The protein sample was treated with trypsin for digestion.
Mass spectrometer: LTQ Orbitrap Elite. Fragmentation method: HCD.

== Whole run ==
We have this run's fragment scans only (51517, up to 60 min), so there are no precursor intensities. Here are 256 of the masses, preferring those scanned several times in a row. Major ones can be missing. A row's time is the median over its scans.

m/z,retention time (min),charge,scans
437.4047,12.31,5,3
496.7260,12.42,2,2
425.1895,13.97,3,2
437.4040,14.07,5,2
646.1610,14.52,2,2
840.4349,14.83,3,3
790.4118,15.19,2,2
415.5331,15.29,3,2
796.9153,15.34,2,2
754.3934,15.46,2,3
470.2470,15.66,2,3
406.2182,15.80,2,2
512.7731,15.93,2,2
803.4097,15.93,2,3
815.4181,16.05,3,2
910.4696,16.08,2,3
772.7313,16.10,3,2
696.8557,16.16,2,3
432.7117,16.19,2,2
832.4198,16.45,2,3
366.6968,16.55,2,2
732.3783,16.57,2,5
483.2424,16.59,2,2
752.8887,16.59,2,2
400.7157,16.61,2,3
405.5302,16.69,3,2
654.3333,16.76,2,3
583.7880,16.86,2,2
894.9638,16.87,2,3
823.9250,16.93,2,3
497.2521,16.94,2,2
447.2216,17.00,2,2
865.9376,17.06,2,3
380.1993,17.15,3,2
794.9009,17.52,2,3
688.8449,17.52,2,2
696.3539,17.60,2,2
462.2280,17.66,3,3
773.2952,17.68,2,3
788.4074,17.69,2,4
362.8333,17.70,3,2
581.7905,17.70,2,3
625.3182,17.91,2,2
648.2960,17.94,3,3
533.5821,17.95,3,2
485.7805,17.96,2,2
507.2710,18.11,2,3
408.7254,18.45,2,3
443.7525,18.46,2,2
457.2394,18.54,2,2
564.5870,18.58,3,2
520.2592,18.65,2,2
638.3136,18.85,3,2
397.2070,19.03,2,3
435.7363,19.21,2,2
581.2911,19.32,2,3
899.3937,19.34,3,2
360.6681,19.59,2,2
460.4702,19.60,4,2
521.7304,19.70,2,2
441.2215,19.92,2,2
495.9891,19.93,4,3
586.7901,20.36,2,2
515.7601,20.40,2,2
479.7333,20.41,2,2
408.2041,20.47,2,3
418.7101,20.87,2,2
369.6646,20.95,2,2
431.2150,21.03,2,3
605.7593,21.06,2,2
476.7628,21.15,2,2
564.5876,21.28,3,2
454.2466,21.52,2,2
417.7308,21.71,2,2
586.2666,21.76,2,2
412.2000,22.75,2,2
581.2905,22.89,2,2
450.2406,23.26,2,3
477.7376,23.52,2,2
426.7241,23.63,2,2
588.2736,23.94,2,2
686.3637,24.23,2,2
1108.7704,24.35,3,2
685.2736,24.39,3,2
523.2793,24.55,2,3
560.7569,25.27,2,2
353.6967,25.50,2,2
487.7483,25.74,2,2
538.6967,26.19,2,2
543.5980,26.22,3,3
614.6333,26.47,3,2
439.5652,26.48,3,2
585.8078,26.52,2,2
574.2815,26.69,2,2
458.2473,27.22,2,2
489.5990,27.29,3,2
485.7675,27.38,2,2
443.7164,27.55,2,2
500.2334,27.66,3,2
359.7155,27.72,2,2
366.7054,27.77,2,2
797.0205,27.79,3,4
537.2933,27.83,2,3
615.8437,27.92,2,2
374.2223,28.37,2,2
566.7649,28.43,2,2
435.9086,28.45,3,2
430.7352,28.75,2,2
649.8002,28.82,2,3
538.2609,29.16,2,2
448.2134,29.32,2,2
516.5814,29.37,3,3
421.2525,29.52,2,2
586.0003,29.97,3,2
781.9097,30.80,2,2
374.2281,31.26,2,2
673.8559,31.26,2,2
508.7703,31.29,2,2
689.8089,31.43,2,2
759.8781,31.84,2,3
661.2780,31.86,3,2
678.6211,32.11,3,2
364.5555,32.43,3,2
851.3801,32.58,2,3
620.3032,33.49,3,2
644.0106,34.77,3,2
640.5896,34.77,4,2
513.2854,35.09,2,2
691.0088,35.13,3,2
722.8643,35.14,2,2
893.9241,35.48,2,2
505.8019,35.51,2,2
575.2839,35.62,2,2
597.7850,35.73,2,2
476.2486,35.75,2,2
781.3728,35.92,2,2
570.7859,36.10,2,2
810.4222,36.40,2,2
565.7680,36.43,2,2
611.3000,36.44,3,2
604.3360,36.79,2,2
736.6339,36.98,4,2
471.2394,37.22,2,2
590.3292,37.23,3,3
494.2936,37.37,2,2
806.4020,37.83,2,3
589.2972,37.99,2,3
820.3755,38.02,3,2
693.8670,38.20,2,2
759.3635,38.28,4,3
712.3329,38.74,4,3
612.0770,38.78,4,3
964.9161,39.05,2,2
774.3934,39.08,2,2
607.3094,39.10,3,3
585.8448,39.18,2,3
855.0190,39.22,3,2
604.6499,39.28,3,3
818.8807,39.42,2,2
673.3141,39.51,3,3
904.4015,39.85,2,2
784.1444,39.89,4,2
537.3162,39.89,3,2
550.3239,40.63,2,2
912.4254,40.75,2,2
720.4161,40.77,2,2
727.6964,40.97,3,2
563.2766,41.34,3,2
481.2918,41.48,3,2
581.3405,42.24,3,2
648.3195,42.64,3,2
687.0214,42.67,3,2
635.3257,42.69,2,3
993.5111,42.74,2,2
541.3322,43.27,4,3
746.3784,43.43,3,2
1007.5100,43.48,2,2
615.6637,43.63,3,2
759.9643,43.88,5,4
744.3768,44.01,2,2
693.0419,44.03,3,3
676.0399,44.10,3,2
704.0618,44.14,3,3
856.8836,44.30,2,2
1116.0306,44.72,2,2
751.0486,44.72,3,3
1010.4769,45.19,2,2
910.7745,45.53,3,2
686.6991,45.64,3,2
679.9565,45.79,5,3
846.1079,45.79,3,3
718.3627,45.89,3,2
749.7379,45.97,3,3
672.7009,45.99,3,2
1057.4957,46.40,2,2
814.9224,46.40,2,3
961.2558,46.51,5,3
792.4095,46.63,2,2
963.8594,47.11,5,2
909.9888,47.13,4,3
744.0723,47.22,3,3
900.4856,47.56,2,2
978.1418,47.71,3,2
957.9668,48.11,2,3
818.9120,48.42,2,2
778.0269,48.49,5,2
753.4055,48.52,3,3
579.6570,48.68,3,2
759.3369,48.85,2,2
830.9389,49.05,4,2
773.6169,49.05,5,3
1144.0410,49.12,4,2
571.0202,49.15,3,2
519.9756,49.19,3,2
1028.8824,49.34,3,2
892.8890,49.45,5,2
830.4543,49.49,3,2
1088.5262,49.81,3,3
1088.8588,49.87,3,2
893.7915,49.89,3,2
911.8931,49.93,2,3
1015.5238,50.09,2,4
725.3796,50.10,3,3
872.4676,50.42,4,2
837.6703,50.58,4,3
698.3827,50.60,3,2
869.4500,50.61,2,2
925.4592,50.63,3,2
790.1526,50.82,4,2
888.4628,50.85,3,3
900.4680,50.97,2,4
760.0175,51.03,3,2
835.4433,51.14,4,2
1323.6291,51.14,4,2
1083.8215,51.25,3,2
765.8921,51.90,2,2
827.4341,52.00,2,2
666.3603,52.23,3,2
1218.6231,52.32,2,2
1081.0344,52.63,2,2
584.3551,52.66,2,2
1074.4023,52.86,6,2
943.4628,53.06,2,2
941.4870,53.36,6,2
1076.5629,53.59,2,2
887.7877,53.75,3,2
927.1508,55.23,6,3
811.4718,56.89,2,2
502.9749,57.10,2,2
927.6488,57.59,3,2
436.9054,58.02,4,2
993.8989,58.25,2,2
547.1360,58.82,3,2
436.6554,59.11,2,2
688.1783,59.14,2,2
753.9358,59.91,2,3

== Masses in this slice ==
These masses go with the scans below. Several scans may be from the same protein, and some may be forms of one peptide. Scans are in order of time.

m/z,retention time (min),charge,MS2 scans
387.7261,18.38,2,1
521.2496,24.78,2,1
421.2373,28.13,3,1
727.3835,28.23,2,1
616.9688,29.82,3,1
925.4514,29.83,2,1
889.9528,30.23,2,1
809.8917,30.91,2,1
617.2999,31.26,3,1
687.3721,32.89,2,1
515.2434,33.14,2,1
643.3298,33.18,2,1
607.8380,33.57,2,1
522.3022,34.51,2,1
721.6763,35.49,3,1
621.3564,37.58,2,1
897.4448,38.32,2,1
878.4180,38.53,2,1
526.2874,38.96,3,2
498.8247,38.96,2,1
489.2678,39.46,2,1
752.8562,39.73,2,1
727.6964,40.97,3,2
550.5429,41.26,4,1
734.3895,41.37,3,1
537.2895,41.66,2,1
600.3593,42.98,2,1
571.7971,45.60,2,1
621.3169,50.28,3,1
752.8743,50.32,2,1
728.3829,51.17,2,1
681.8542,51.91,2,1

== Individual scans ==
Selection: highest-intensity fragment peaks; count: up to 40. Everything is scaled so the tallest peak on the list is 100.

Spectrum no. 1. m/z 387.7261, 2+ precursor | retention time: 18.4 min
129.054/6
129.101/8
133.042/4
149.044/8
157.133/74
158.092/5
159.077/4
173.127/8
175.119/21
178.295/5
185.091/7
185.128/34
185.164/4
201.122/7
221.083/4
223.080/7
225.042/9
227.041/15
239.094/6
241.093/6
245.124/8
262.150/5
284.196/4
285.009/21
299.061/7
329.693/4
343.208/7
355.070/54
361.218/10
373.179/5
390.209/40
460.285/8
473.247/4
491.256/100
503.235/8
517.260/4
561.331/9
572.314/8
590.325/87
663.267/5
What each peak is:
y(1) 175.119
y(2) 262.150
y(4) 390.209
y(5) 491.256
y(6) 590.325
b(2) 185.128
b(3) 284.196
y(1)-NH3 158.092
y(2)-NH3 245.124
y(4)-NH3 373.179
y(5)-H2O 473.247
y(6)-H2O 572.314
a(2) 157.133
internal TG 159.077
internal VT-CO 173.127
internal VT 201.122
Best hit: ALVTGASR (98%)

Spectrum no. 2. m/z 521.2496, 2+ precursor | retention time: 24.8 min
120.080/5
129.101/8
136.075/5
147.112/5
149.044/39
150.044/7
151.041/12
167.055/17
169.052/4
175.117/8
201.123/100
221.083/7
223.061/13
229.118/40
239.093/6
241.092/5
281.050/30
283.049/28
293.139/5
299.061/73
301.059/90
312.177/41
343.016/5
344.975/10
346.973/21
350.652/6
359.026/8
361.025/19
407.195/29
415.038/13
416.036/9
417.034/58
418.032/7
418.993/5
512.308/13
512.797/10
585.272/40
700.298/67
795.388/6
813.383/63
What each peak is:
y(1) 175.117
y(2) 312.177
y(5) 585.272
y(5) 2+ 293.139
y(6) 700.298
y(6) 2+ 350.652
y(7) 813.383
y(7) 2+ 407.195
b(2) 229.118
a(2) 201.123
Best hit: DILDGTDHR (99%)

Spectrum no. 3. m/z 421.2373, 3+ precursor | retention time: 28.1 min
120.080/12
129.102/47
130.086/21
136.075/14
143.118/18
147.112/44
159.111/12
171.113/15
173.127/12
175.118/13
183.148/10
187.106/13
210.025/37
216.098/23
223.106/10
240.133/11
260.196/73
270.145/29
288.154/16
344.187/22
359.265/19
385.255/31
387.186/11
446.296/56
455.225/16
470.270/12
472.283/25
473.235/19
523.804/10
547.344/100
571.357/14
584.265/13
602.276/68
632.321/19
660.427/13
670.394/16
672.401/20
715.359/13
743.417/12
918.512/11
What each peak is:
y(1) 147.112
y(2) 260.196
y(3) 359.265
y(4) 446.296
y(5) 547.344
y(6) 660.427
y(8) 918.512
y(9) 2+ 523.804
b(2) 216.098
b(4) 473.235
b(5) 602.276
b(6) 715.359
y(1)-H2O 129.102
y(1)-NH3 130.086
b(4)-H2O 455.225
b(5)-H2O 584.265
internal SV-CO 159.111
internal SV 187.106
internal TSV-H2O 270.145
internal TSV 288.154
internal KEE 387.186
Best hit: SQKEEITSVLK (99%)

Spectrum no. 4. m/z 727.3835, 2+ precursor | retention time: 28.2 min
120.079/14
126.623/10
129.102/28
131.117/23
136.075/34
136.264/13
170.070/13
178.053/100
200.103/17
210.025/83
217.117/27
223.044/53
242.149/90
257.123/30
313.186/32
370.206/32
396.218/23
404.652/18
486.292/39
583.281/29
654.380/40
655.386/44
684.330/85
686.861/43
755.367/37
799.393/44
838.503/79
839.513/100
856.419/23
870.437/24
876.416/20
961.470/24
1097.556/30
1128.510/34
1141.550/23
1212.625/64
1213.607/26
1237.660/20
What each peak is:
y(2) 217.117
y(7) 799.393
y(8) 870.437
y(12) 1212.625
b(2) 242.149
b(3) 313.186
b(4) 370.206
b(7) 655.386
b(12) 1237.660
y(6)-H2O 684.330
internal QAG 257.123
internal PDKNQ 583.281
Best hit: IQAGLTAPDKNQTP (90%)

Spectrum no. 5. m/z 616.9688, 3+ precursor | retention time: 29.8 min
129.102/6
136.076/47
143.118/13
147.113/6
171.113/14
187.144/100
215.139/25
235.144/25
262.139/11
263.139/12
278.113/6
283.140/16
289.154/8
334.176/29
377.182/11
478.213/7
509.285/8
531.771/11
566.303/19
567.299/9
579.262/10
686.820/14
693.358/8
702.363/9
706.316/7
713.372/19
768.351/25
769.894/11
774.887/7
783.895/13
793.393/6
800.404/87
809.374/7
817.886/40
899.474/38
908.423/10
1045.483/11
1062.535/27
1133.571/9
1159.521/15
What each peak is:
y(1) 147.113
y(2) 262.139
y(4) 478.213
y(5) 579.262
y(7) 793.393
y(8) 908.423
y(9) 1045.483
y(10) 1159.521
y(12) 2+ 686.820
y(13) 2+ 768.351
y(14) 2+ 817.886
b(2) 215.139
y(1)-H2O 129.102
y(14)-NH3 2+ 809.374
a(2) 187.144
internal VY-CO 235.144
internal VY 263.139
internal YN 278.113
internal VYN 377.182
Imm-Y 136.076
Best hit: TIVYNVNHDTITSEDK (99%)

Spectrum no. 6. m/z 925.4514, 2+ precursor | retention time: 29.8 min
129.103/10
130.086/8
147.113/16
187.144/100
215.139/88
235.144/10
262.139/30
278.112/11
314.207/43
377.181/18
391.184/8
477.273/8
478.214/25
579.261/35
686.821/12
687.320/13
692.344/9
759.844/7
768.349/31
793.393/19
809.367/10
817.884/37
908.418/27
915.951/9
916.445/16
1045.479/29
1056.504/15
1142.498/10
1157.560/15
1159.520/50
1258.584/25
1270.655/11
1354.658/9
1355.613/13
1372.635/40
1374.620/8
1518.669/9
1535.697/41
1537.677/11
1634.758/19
What each peak is:
y(1) 147.113
y(2) 262.139
y(3) 391.184
y(4) 478.214
y(5) 579.261
y(6) 692.344
y(7) 793.393
y(8) 908.418
y(9) 1045.479
y(10) 1159.520
y(11) 1258.584
y(12) 1372.635
y(12) 2+ 686.821
y(13) 1535.697
y(13) 2+ 768.349
y(14) 1634.758
y(14) 2+ 817.884
b(2) 215.139
b(3) 314.207
b(4) 477.273
b(9) 1056.504
b(10) 1157.560
b(11) 1270.655
y(1)-H2O 129.103
y(1)-NH3 130.086
y(10)-NH3 1142.498
y(12)-NH3 1355.613
y(13)-NH3 1518.669
y(13)-NH3 2+ 759.844
y(14)-NH3 2+ 809.367
b(12)-NH3 1354.658
a(2) 187.144
parent-H2O 2+ 915.951
parent-NH3 2+ 916.445
internal YN 278.112
internal VYN 377.181
y(12) 2+ iso1 687.320
Best hit: TIVYNVNHDTITSEDK isolated at M+1 (99%)

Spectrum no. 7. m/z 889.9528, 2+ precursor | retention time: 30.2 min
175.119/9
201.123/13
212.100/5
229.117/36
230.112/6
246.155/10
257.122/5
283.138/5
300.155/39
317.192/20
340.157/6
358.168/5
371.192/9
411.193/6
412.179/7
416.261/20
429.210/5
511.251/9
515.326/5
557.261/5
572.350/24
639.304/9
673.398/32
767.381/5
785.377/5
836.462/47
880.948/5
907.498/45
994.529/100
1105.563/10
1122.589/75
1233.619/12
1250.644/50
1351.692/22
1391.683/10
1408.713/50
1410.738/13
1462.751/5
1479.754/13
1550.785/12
What each peak is:
y(1) 175.119
y(2) 246.155
y(3) 317.192
y(4) 416.261
y(5) 515.326
y(6) 572.350
y(7) 673.398
y(8) 836.462
y(9) 907.498
y(10) 994.529
y(11) 1122.589
y(12) 1250.644
y(13) 1351.692
y(14) 1408.713
y(15) 1479.754
y(16) 1550.785
b(2) 229.117
b(3) 300.155
b(4) 371.192
b(8) 785.377
y(11)-NH3 1105.563
y(12)-NH3 1233.619
y(14)-NH3 1391.683
b(6)-H2O 511.251
b(7)-H2O 639.304
a(2) 201.123
parent-H2O 2+ 880.948
internal TQ 230.112
internal QQ 257.122
internal TQQ 358.168
Best hit: VEAAGTQQSAYTGVVAAR (99%)

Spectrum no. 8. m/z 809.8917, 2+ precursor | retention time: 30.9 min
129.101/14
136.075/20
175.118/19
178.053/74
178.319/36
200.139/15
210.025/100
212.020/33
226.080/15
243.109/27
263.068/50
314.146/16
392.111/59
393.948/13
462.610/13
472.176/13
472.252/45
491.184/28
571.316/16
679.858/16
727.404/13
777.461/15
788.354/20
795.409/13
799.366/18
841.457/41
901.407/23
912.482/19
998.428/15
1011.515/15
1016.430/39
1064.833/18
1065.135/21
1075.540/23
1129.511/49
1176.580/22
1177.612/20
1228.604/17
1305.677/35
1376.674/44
What each peak is:
y(1) 175.118
y(4) 472.252
y(5) 571.316
y(7) 727.404
y(8) 841.457
y(9) 912.482
y(10) 1075.540
y(11) 1176.580
y(13) 1376.674
b(2) 243.109
b(3) 314.146
b(2)-NH3 226.080
b(11)-H2O 1129.511
Imm-Y 136.075
Best hit: NQAETYANGVVPEAR (99%)

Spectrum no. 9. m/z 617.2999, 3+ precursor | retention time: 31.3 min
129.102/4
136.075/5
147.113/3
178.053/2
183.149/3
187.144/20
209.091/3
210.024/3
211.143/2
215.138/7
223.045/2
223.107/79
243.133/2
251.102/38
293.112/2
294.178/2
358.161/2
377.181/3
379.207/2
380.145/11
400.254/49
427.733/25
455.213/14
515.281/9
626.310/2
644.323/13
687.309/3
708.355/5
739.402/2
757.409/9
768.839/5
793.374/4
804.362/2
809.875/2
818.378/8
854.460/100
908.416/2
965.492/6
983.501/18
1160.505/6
Relative to scan 5, the neutral mass is about 0.99 Da heavier. The peaks in common include scan 5's b(2), y(1) and y(8). Moved by the same mass, divided by the ion's charge: scan 5's y(10) to 1160.505, y(12) 2+ to 687.309, y(13) 2+ to 768.839, y(14) 2+ to 818.378.
What each peak is:
y(1) 147.113
y(8) 908.416
y(10) 1160.505
y(12) 2+ 687.309
y(13) 2+ 768.839
y(14) 2+ 818.378
b(2) 215.138
y(1)-H2O 129.102
a(2) 187.144
Imm-Y 136.075
Best hit: TIVYNVN[Deamidated]HDTITSEDK (75%) or TIVYN[Deamidated]VNHDTITSEDK (5%) or something else (20%)

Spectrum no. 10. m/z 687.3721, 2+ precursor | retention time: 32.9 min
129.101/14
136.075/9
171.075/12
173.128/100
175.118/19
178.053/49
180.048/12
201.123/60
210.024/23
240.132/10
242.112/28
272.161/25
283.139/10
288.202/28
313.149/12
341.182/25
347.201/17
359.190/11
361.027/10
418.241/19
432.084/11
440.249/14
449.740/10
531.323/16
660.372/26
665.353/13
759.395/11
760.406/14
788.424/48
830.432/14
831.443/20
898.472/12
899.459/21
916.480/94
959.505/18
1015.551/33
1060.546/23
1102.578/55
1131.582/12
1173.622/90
What each peak is:
y(1) 175.118
y(3) 347.201
y(4) 418.241
y(5) 531.323
y(6) 660.372
y(7) 788.424
y(8) 916.480
y(9) 1015.551
y(10) 1102.578
y(11) 1173.622
b(2) 201.123
b(3) 272.161
b(4) 359.190
y(8)-H2O 898.472
y(8)-NH3 899.459
y(8)-H2O 2+ 449.740
b(4)-H2O 341.182
b(5)-H2O 440.249
a(2) 173.128
Best hit: TVASVQQELAATR (99%)

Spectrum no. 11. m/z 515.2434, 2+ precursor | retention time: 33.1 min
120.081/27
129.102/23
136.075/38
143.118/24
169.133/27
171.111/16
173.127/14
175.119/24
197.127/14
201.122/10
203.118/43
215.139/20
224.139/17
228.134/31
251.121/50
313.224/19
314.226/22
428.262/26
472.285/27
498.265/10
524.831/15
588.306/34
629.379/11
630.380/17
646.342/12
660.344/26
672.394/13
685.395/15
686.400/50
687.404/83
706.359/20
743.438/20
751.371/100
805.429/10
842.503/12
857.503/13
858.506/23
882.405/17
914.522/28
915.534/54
What each peak is:
y(1) 175.119
y(5) 588.306
y(6) 751.371
y(7) 882.405
a(2) 251.121
Imm-F 120.081
Imm-Y 136.075
Best hit: FMYGINER (95%)

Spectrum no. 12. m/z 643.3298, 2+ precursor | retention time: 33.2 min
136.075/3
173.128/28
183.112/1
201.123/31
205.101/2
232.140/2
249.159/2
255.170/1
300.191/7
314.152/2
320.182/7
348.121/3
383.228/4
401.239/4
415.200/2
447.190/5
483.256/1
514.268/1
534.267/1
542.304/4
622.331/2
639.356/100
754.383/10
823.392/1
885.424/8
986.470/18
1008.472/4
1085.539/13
What each peak is:
y(2) 232.140
y(5) 542.304
y(6) 639.356
y(6) 2+ 320.182
y(7) 754.383
y(8) 885.424
y(9) 986.470
y(10) 1085.539
b(2) 201.123
b(3) 300.191
b(4) 401.239
y(6)-NH3 622.331
y(10)-H2O 2+ 534.267
b(2)-H2O 183.112
b(4)-H2O 383.228
b(5)-H2O 514.268
a(2) 173.128
internal TMD 348.121
internal VTMD 447.190
Best hit: TVVTMDPPNVGR (99%)

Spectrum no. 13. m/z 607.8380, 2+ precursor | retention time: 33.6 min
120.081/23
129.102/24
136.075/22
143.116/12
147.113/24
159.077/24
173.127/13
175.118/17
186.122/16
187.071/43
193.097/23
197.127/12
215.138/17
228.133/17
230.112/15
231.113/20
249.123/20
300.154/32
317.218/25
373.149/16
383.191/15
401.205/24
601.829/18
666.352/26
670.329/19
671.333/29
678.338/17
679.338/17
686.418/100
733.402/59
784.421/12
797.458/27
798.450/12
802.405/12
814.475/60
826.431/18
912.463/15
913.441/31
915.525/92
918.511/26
What each peak is:
y(1) 147.113
y(3) 317.218
y(7) 686.418
y(8) 814.475
y(9) 915.525
b(2) 187.071
b(3) 300.154
b(4) 401.205
y(1)-H2O 129.102
y(8)-NH3 797.458
b(4)-H2O 383.191
a(2) 159.077
internal LT-H2O 197.127
internal LT 215.138
internal TQ 230.112
Best hit: DALTQGAQIAVK (85%) or DALTQGAQLAVK (10%)

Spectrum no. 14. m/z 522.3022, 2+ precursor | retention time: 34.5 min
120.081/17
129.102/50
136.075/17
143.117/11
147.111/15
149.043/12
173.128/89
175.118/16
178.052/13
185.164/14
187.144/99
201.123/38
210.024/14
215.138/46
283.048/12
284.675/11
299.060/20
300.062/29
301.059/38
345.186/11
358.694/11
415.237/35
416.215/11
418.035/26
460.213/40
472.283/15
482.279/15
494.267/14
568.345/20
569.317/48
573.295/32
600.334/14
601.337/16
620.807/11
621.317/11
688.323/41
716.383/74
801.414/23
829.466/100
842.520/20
What each peak is:
y(1) 175.118
y(4) 482.279
y(5) 569.317
y(6) 716.383
y(6) 2+ 358.694
y(7) 829.466
y(7) 2+ 415.237
b(2) 215.138
a(2) 187.144
Imm-F 120.081
Best hit: TILFSHLGR (99%)

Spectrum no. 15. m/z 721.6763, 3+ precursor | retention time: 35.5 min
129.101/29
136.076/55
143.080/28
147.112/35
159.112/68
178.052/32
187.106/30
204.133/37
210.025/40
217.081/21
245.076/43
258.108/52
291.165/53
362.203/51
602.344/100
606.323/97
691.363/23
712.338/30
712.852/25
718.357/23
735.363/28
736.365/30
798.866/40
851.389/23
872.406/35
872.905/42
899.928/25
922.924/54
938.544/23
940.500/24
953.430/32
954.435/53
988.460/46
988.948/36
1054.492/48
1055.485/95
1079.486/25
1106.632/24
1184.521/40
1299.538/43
What each peak is:
y(1) 147.112
y(8) 851.389
y(10) 1079.486
y(15) 2+ 798.866
y(16) 2+ 872.406
y(17) 2+ 922.924
y(18) 2+ 988.460
b(2) 187.106
y(1)-H2O 129.101
a(2) 159.112
y(16) 2+ iso1 872.905
Best hit: SVMTFGVSHHLDASGSDTWK isolated at M+1 (90%)

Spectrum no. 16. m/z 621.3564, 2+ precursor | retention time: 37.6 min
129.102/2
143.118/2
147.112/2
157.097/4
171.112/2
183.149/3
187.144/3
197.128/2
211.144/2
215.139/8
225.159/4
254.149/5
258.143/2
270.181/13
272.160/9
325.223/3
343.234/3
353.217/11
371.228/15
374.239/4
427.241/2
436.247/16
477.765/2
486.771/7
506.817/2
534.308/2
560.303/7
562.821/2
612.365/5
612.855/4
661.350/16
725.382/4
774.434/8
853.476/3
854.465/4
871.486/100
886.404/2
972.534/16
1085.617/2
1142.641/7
What each peak is:
y(1) 147.112
y(3) 374.239
y(5) 560.303
y(6) 661.350
y(7) 774.434
y(8) 871.486
y(8) 2+ 436.247
y(9) 972.534
y(9) 2+ 486.771
y(10) 1085.617
y(11) 1142.641
b(2) 157.097
b(3) 270.181
b(4) 371.228
y(8)-H2O 853.476
y(8)-NH3 854.465
y(8)-H2O 2+ 427.241
y(9)-H2O 2+ 477.765
y(10)-H2O 2+ 534.308
y(11)-H2O 2+ 562.821
b(4)-H2O 353.217
a(2) 129.102
a(4) 343.234
internal GL-CO 143.118
internal GL 171.112
internal PL-CO 183.149
internal LT-CO 187.144
internal LT-H2O 197.128
internal PL 211.144
internal LT 215.139
internal GLT-H2O 254.149
internal GLT 272.160
Best hit: VGLTPLTGENLK (99%)

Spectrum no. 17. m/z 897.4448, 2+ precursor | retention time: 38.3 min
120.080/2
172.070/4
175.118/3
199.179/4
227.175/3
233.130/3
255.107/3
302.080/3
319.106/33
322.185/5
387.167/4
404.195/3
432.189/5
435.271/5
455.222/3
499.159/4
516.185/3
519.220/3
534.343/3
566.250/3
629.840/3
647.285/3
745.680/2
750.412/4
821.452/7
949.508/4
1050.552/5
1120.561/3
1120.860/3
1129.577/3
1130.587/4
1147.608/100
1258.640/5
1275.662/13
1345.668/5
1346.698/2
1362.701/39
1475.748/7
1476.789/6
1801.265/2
What each peak is:
y(1) 175.118
y(2) 322.185
b(2) 172.070
b(3) 319.106
b(4) 432.189
b(5) 519.220
b(3)-CH4SO 255.107
b(3)-NH3 302.080
b(5)-CH4SO 455.222
a(4) 404.195
Imm-F 120.080
Best hit: GNM[Oxidation]ISQPNQASEVVFR isolated at M+1 (35%) or GNM[Oxidation]ISQPN[Deamidated]QASEVVFR (30%) or GNM[Oxidation]ISQPNQ[Deamidated]ASEVVFR (5%) or something else (30%)

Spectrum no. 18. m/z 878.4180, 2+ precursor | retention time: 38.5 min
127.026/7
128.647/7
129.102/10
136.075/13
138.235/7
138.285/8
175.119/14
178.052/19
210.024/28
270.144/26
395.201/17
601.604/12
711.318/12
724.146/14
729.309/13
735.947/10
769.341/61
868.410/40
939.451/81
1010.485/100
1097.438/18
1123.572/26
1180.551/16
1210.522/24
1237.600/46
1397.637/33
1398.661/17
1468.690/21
What each peak is:
y(1) 175.119
y(3) 395.201
y(7) 769.341
y(8) 868.410
y(9) 939.451
y(10) 1010.485
y(11) 1123.572
y(12) 1237.600
y(13) 1397.637
y(14) 1468.690
b(3)-H2O 270.144
b(7)-NH3 729.309
Imm-Y 136.075
Best hit: SSIAC[Carbamidomethyl]NLAAVSASEGYR (99%)

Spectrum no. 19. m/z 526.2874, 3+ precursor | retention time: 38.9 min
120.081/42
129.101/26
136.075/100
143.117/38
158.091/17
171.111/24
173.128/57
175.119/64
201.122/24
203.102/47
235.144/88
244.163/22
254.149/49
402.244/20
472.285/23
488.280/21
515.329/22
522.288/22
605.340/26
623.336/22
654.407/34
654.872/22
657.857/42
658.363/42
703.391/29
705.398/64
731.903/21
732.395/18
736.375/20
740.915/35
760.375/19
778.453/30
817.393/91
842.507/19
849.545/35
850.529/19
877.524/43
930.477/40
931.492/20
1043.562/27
What each peak is:
y(1) 175.119
y(6) 760.375
y(7) 817.393
y(8) 930.477
y(9) 1043.562
y(9) 2+ 522.288
y(12) 2+ 657.857
y(1)-NH3 158.091
a(2) 235.144
Imm-Y 136.075
y(12) 2+ iso1 658.363
Best hit: YVGTILIGHDGIYR (90%)

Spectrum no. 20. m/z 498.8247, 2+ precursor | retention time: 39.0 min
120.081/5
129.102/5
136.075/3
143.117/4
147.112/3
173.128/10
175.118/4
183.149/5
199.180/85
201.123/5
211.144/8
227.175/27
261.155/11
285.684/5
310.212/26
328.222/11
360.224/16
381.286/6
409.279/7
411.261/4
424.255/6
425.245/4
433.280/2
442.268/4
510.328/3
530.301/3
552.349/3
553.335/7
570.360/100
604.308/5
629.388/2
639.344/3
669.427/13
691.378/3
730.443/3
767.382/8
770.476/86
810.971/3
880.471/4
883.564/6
What each peak is:
y(1) 147.112
y(2) 261.155
y(3) 360.224
y(5) 570.360
y(5) 2+ 285.684
y(6) 669.427
y(7) 770.476
y(8) 883.564
b(2) 227.175
b(3) 328.222
y(1)-H2O 129.102
y(5)-NH3 553.335
y(8)-H2O 2+ 433.280
b(3)-H2O 310.212
b(4)-H2O 409.279
a(2) 199.180
internal TV-CO 173.128
internal PI-CO 183.149
internal TV 201.123
internal PI 211.144
internal ITVP 411.261
internal PIVN 424.255
Best hit: LITVPIVNK (99%)

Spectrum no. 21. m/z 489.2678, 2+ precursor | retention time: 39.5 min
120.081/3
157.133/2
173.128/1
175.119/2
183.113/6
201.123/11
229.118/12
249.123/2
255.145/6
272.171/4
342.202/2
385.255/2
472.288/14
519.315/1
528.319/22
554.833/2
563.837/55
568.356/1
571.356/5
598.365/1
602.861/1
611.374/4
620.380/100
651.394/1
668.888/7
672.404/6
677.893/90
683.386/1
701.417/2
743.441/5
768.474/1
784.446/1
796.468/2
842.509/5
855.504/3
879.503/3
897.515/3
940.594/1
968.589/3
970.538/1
What each peak is:
y(6) 701.417
y(6)-H2O 2+ 342.202
a(2) 249.123
Imm-F 120.081
Best hit: FENLLDVK (60%) or something else (40%)

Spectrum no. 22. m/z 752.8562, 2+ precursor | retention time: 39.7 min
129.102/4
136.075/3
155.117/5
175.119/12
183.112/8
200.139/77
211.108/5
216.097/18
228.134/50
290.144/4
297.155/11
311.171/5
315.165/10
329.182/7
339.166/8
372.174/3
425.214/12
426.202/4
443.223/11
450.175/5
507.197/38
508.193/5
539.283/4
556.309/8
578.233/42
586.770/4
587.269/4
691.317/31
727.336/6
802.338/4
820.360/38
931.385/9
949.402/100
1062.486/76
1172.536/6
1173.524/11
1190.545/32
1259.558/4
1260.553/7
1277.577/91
What each peak is:
y(1) 175.119
y(2) 290.144
y(3) 450.175
y(4) 507.197
y(5) 578.233
y(6) 691.317
y(7) 820.360
y(8) 949.402
y(9) 1062.486
y(10) 1190.545
y(11) 1277.577
b(2) 228.134
b(3) 315.165
b(4) 443.223
b(5) 556.309
y(8)-H2O 931.385
y(10)-H2O 1172.536
y(10)-NH3 1173.524
y(10)-H2O 2+ 586.770
y(11)-H2O 1259.558
y(11)-NH3 1260.553
b(2)-NH3 211.108
b(3)-H2O 297.155
b(4)-H2O 425.214
b(5)-NH3 539.283
a(2) 200.139
internal SQ 216.097
internal LSQ-H2O 311.171
internal LSQ 329.182
internal IEE 372.174
y(10)-H2O 2+ iso1 587.269
Best hit: NLSQIEELAGC[Carbamidomethyl]DR (99%)

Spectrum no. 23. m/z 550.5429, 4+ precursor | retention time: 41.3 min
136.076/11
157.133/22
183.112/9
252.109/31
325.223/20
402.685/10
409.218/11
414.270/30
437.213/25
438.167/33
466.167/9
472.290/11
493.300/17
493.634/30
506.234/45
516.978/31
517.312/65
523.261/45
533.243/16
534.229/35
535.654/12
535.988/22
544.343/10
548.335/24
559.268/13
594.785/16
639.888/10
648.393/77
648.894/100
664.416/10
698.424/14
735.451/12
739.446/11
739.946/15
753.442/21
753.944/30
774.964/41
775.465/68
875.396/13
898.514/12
What each peak is:
y(4) 414.270
y(6) 664.416
y(7) 735.451
y(8) 898.514
b(7) 2+ 402.685
b(8) 875.396
b(10) 2+ 559.268
b(11) 2+ 594.785
a(2) 157.133
Imm-Y 136.076
Best hit: ALEHHSEAIEALYAHIPGLK (90%)

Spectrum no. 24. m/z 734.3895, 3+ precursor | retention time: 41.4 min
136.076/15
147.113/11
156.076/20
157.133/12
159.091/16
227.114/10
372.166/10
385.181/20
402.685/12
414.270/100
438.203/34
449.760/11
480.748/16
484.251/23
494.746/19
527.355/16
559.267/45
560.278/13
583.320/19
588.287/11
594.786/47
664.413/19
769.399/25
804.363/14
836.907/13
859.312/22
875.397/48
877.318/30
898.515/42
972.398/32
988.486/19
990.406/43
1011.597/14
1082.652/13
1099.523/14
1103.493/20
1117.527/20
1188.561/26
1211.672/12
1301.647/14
What each peak is:
y(1) 147.113
y(4) 414.270
y(5) 527.355
y(6) 664.413
y(8) 898.515
y(8) 2+ 449.760
y(9) 1011.597
y(11) 1211.672
b(5) 588.287
b(7) 804.363
b(7) 2+ 402.685
b(8) 875.397
b(8) 2+ 438.203
b(9) 988.486
b(9) 2+ 494.746
b(10) 1117.527
b(10) 2+ 559.267
b(11) 1188.561
b(11) 2+ 594.786
b(12) 1301.647
b(15) 2+ 836.907
b(10)-H2O 1099.523
a(2) 157.133
internal YAH 372.166
Imm-Y 136.076
Best hit: ALEHHSEAIEALYAHIPGLK isolated at M+2 (99%)

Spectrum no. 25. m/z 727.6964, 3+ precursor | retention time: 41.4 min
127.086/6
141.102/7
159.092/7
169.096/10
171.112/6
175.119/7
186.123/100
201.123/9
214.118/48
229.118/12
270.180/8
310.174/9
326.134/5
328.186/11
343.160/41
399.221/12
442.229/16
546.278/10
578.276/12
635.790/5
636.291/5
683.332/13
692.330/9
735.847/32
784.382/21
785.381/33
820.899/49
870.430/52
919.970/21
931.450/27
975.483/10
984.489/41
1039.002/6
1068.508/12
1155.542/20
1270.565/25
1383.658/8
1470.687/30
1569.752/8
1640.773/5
What each peak is:
y(1) 175.119
y(4) 546.278
y(5) 683.332
y(6) 784.382
y(7) 931.450
y(8) 1068.508
y(9) 1155.542
y(9) 2+ 578.276
y(10) 1270.565
y(10) 2+ 635.790
y(11) 1383.658
y(11) 2+ 692.330
y(12) 1470.687
y(12) 2+ 735.847
y(13) 1569.752
y(13) 2+ 785.381
y(14) 1640.773
y(14) 2+ 820.899
y(15) 2+ 870.430
y(16) 2+ 919.970
y(17) 2+ 984.489
b(2) 214.118
b(3) 343.160
b(4) 442.229
y(17)-H2O 2+ 975.483
b(3)-NH3 326.134
a(2) 186.123
internal VA 171.112
internal SI 201.123
internal VE 229.118
internal VVA 270.180
internal VEV-H2O 310.174
internal VEV 328.186
internal EVVA 399.221
Imm-W 159.092
y(10) 2+ iso1 636.291
Best hit: NVEVVAVSIDSHFTHNAWR (99%)

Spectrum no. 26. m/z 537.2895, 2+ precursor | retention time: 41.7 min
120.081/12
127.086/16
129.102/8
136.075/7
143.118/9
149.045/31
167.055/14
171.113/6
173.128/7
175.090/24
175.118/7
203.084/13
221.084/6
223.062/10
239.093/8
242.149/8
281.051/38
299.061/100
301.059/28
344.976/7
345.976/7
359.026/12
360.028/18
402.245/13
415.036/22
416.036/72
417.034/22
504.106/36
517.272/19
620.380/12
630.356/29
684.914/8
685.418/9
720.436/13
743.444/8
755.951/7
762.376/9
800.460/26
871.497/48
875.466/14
What each peak is:
y(1) 175.118
y(4) 402.245
y(5) 517.272
y(6) 630.356
y(7) 743.444
y(8) 800.460
y(9) 871.497
b(2) 203.084
a(2) 175.090
internal AGL 242.149
Best hit: AMAGLLDGIGR (99%)

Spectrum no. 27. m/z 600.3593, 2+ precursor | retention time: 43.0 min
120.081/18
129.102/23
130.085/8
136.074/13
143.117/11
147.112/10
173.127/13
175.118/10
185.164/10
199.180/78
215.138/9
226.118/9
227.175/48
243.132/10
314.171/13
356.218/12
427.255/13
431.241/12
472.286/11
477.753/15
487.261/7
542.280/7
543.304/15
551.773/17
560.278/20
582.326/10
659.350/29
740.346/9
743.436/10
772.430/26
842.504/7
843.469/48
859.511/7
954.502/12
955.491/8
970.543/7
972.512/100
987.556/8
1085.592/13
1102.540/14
What each peak is:
y(1) 147.112
y(7) 859.511
y(8) 987.556
b(7) 842.504
y(1)-H2O 129.102
y(1)-NH3 130.085
y(5)-NH3 582.326
y(8)-NH3 970.543
a(2) 185.164
Imm-F 120.081
Best hit: IVQFLQLNPK (90%)

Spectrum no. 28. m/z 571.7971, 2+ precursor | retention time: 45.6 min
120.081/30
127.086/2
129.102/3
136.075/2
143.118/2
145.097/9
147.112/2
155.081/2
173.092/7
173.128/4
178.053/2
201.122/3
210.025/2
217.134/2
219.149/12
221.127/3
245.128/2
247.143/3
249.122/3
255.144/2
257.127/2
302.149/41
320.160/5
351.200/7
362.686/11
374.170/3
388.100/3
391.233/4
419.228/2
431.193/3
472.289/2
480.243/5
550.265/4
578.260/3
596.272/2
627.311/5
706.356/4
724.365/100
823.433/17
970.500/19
What each peak is:
y(1) 147.112
y(3) 351.200
y(4) 480.243
y(5) 627.311
y(6) 724.365
y(6) 2+ 362.686
y(7) 823.433
y(8) 970.500
b(2) 173.092
b(3) 320.160
b(4) 419.228
y(1)-H2O 129.102
y(6)-H2O 706.356
b(2)-H2O 155.081
b(3)-H2O 302.149
a(2) 145.097
a(4) 391.233
internal PF-CO 217.134
internal FV-CO 219.149
internal TF-CO 221.127
internal PF 245.128
internal FV 247.143
internal TF 249.122
internal PFE 374.170
internal PFEG 431.193
internal PFEGF 578.260
Imm-F 120.081
Best hit: ATFVPFEGFK (99%)

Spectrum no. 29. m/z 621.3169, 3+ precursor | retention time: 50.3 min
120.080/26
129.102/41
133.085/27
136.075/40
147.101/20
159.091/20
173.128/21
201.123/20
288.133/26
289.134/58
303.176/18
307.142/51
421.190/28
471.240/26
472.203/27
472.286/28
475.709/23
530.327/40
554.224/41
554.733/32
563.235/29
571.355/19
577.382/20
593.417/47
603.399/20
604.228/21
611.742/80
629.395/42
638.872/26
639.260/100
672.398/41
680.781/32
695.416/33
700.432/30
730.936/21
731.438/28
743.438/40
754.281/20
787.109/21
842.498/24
What each peak is:
y(4) 530.327
y(5) 629.395
y(6) 700.432
y(9) 2+ 472.286
Imm-F 120.080
Best hit: DSHFIFGDAATAVIIER (90%)

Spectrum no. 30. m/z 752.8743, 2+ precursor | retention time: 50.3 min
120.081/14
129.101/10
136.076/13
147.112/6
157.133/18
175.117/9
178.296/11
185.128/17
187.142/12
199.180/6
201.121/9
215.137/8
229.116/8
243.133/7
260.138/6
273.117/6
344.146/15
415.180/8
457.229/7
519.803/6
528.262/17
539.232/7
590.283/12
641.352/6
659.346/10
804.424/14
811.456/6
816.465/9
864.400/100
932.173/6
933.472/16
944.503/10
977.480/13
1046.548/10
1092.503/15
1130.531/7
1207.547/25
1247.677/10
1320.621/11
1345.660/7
What each peak is:
y(1) 175.117
y(4) 539.232
y(7) 864.400
y(8) 977.480
y(9) 1092.503
y(10) 1207.547
y(11) 1320.621
b(2) 185.128
b(5) 528.262
b(6) 641.352
a(2) 157.133
internal LD-CO 201.121
internal LD 229.116
internal LDD 344.146
internal LLDD 457.229
Imm-F 120.081
Best hit: ALLDDLPVEFGC[Carbamidomethyl]R (99%)

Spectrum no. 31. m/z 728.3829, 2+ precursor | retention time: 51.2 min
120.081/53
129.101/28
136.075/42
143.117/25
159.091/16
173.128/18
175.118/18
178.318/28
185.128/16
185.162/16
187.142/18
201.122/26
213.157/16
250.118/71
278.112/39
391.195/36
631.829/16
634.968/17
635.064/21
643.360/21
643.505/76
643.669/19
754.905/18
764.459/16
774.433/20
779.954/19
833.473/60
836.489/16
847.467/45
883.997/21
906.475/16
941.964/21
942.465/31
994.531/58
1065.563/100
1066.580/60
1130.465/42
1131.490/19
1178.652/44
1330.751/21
What each peak is:
y(1) 175.118
y(7) 847.467
y(8) 994.531
y(9) 1065.563
y(10) 1178.652
b(2) 278.112
b(3) 391.195
a(2) 250.118
internal IA 185.128
Imm-F 120.081
Imm-Y 136.075
Best hit: NYIAFGLEYLPR (90%)

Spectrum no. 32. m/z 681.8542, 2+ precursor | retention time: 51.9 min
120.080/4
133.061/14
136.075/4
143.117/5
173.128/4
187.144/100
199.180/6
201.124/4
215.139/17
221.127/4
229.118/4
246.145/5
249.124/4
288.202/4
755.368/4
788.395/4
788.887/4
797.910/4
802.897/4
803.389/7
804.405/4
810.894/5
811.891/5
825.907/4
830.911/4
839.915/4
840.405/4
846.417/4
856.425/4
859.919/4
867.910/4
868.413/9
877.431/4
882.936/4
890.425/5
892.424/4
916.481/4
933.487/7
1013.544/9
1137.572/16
What each peak is:
y(2) 288.202
y(6) 803.389
y(7) 916.481
y(8) 1013.544
b(2) 249.124
a(2) 221.127
Imm-F 120.080
Best hit: TFTPIDVWDLR (90%)

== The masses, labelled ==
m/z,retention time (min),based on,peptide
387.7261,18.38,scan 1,ALVTGASR
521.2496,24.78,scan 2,DILDGTDHR
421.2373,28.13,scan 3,SQKEEITSVLK
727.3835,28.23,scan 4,IQAGLTAPDKNQTP
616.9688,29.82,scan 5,TIVYNVNHDTITSEDK
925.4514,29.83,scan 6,TIVYNVNHDTITSEDK isolated at M+1
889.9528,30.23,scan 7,VEAAGTQQSAYTGVVAAR
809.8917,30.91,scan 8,NQAETYANGVVPEAR
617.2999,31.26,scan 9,TIVYNVN[Deamidated]HDTITSEDK (site uncertain)
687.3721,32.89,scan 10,TVASVQQELAATR
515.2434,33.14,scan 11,FMYGINER
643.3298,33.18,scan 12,TVVTMDPPNVGR
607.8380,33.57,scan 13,DALTQGAQIAVK
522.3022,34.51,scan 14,TILFSHLGR
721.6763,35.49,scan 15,SVMTFGVSHHLDASGSDTWK isolated at M+1
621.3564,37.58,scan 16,VGLTPLTGENLK
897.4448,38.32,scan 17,GNM[Oxidation]ISQPNQASEVVFR isolated at M+1 (only a guess)
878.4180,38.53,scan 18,SSIAC[Carbamidomethyl]NLAAVSASEGYR
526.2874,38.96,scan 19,YVGTILIGHDGIYR
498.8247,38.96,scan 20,LITVPIVNK
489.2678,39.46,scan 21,FENLLDVK (uncertain)
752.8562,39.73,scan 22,NLSQIEELAGC[Carbamidomethyl]DR
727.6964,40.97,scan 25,NVEVVAVSIDSHFTHNAWR
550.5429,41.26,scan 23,ALEHHSEAIEALYAHIPGLK
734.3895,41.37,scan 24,ALEHHSEAIEALYAHIPGLK isolated at M+2
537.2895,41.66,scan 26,AMAGLLDGIGR
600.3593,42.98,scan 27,IVQFLQLNPK
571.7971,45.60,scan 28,ATFVPFEGFK
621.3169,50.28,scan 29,DSHFIFGDAATAVIIER
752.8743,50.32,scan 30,ALLDDLPVEFGC[Carbamidomethyl]R
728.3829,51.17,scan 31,NYIAFGLEYLPR
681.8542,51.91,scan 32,TFTPIDVWDLR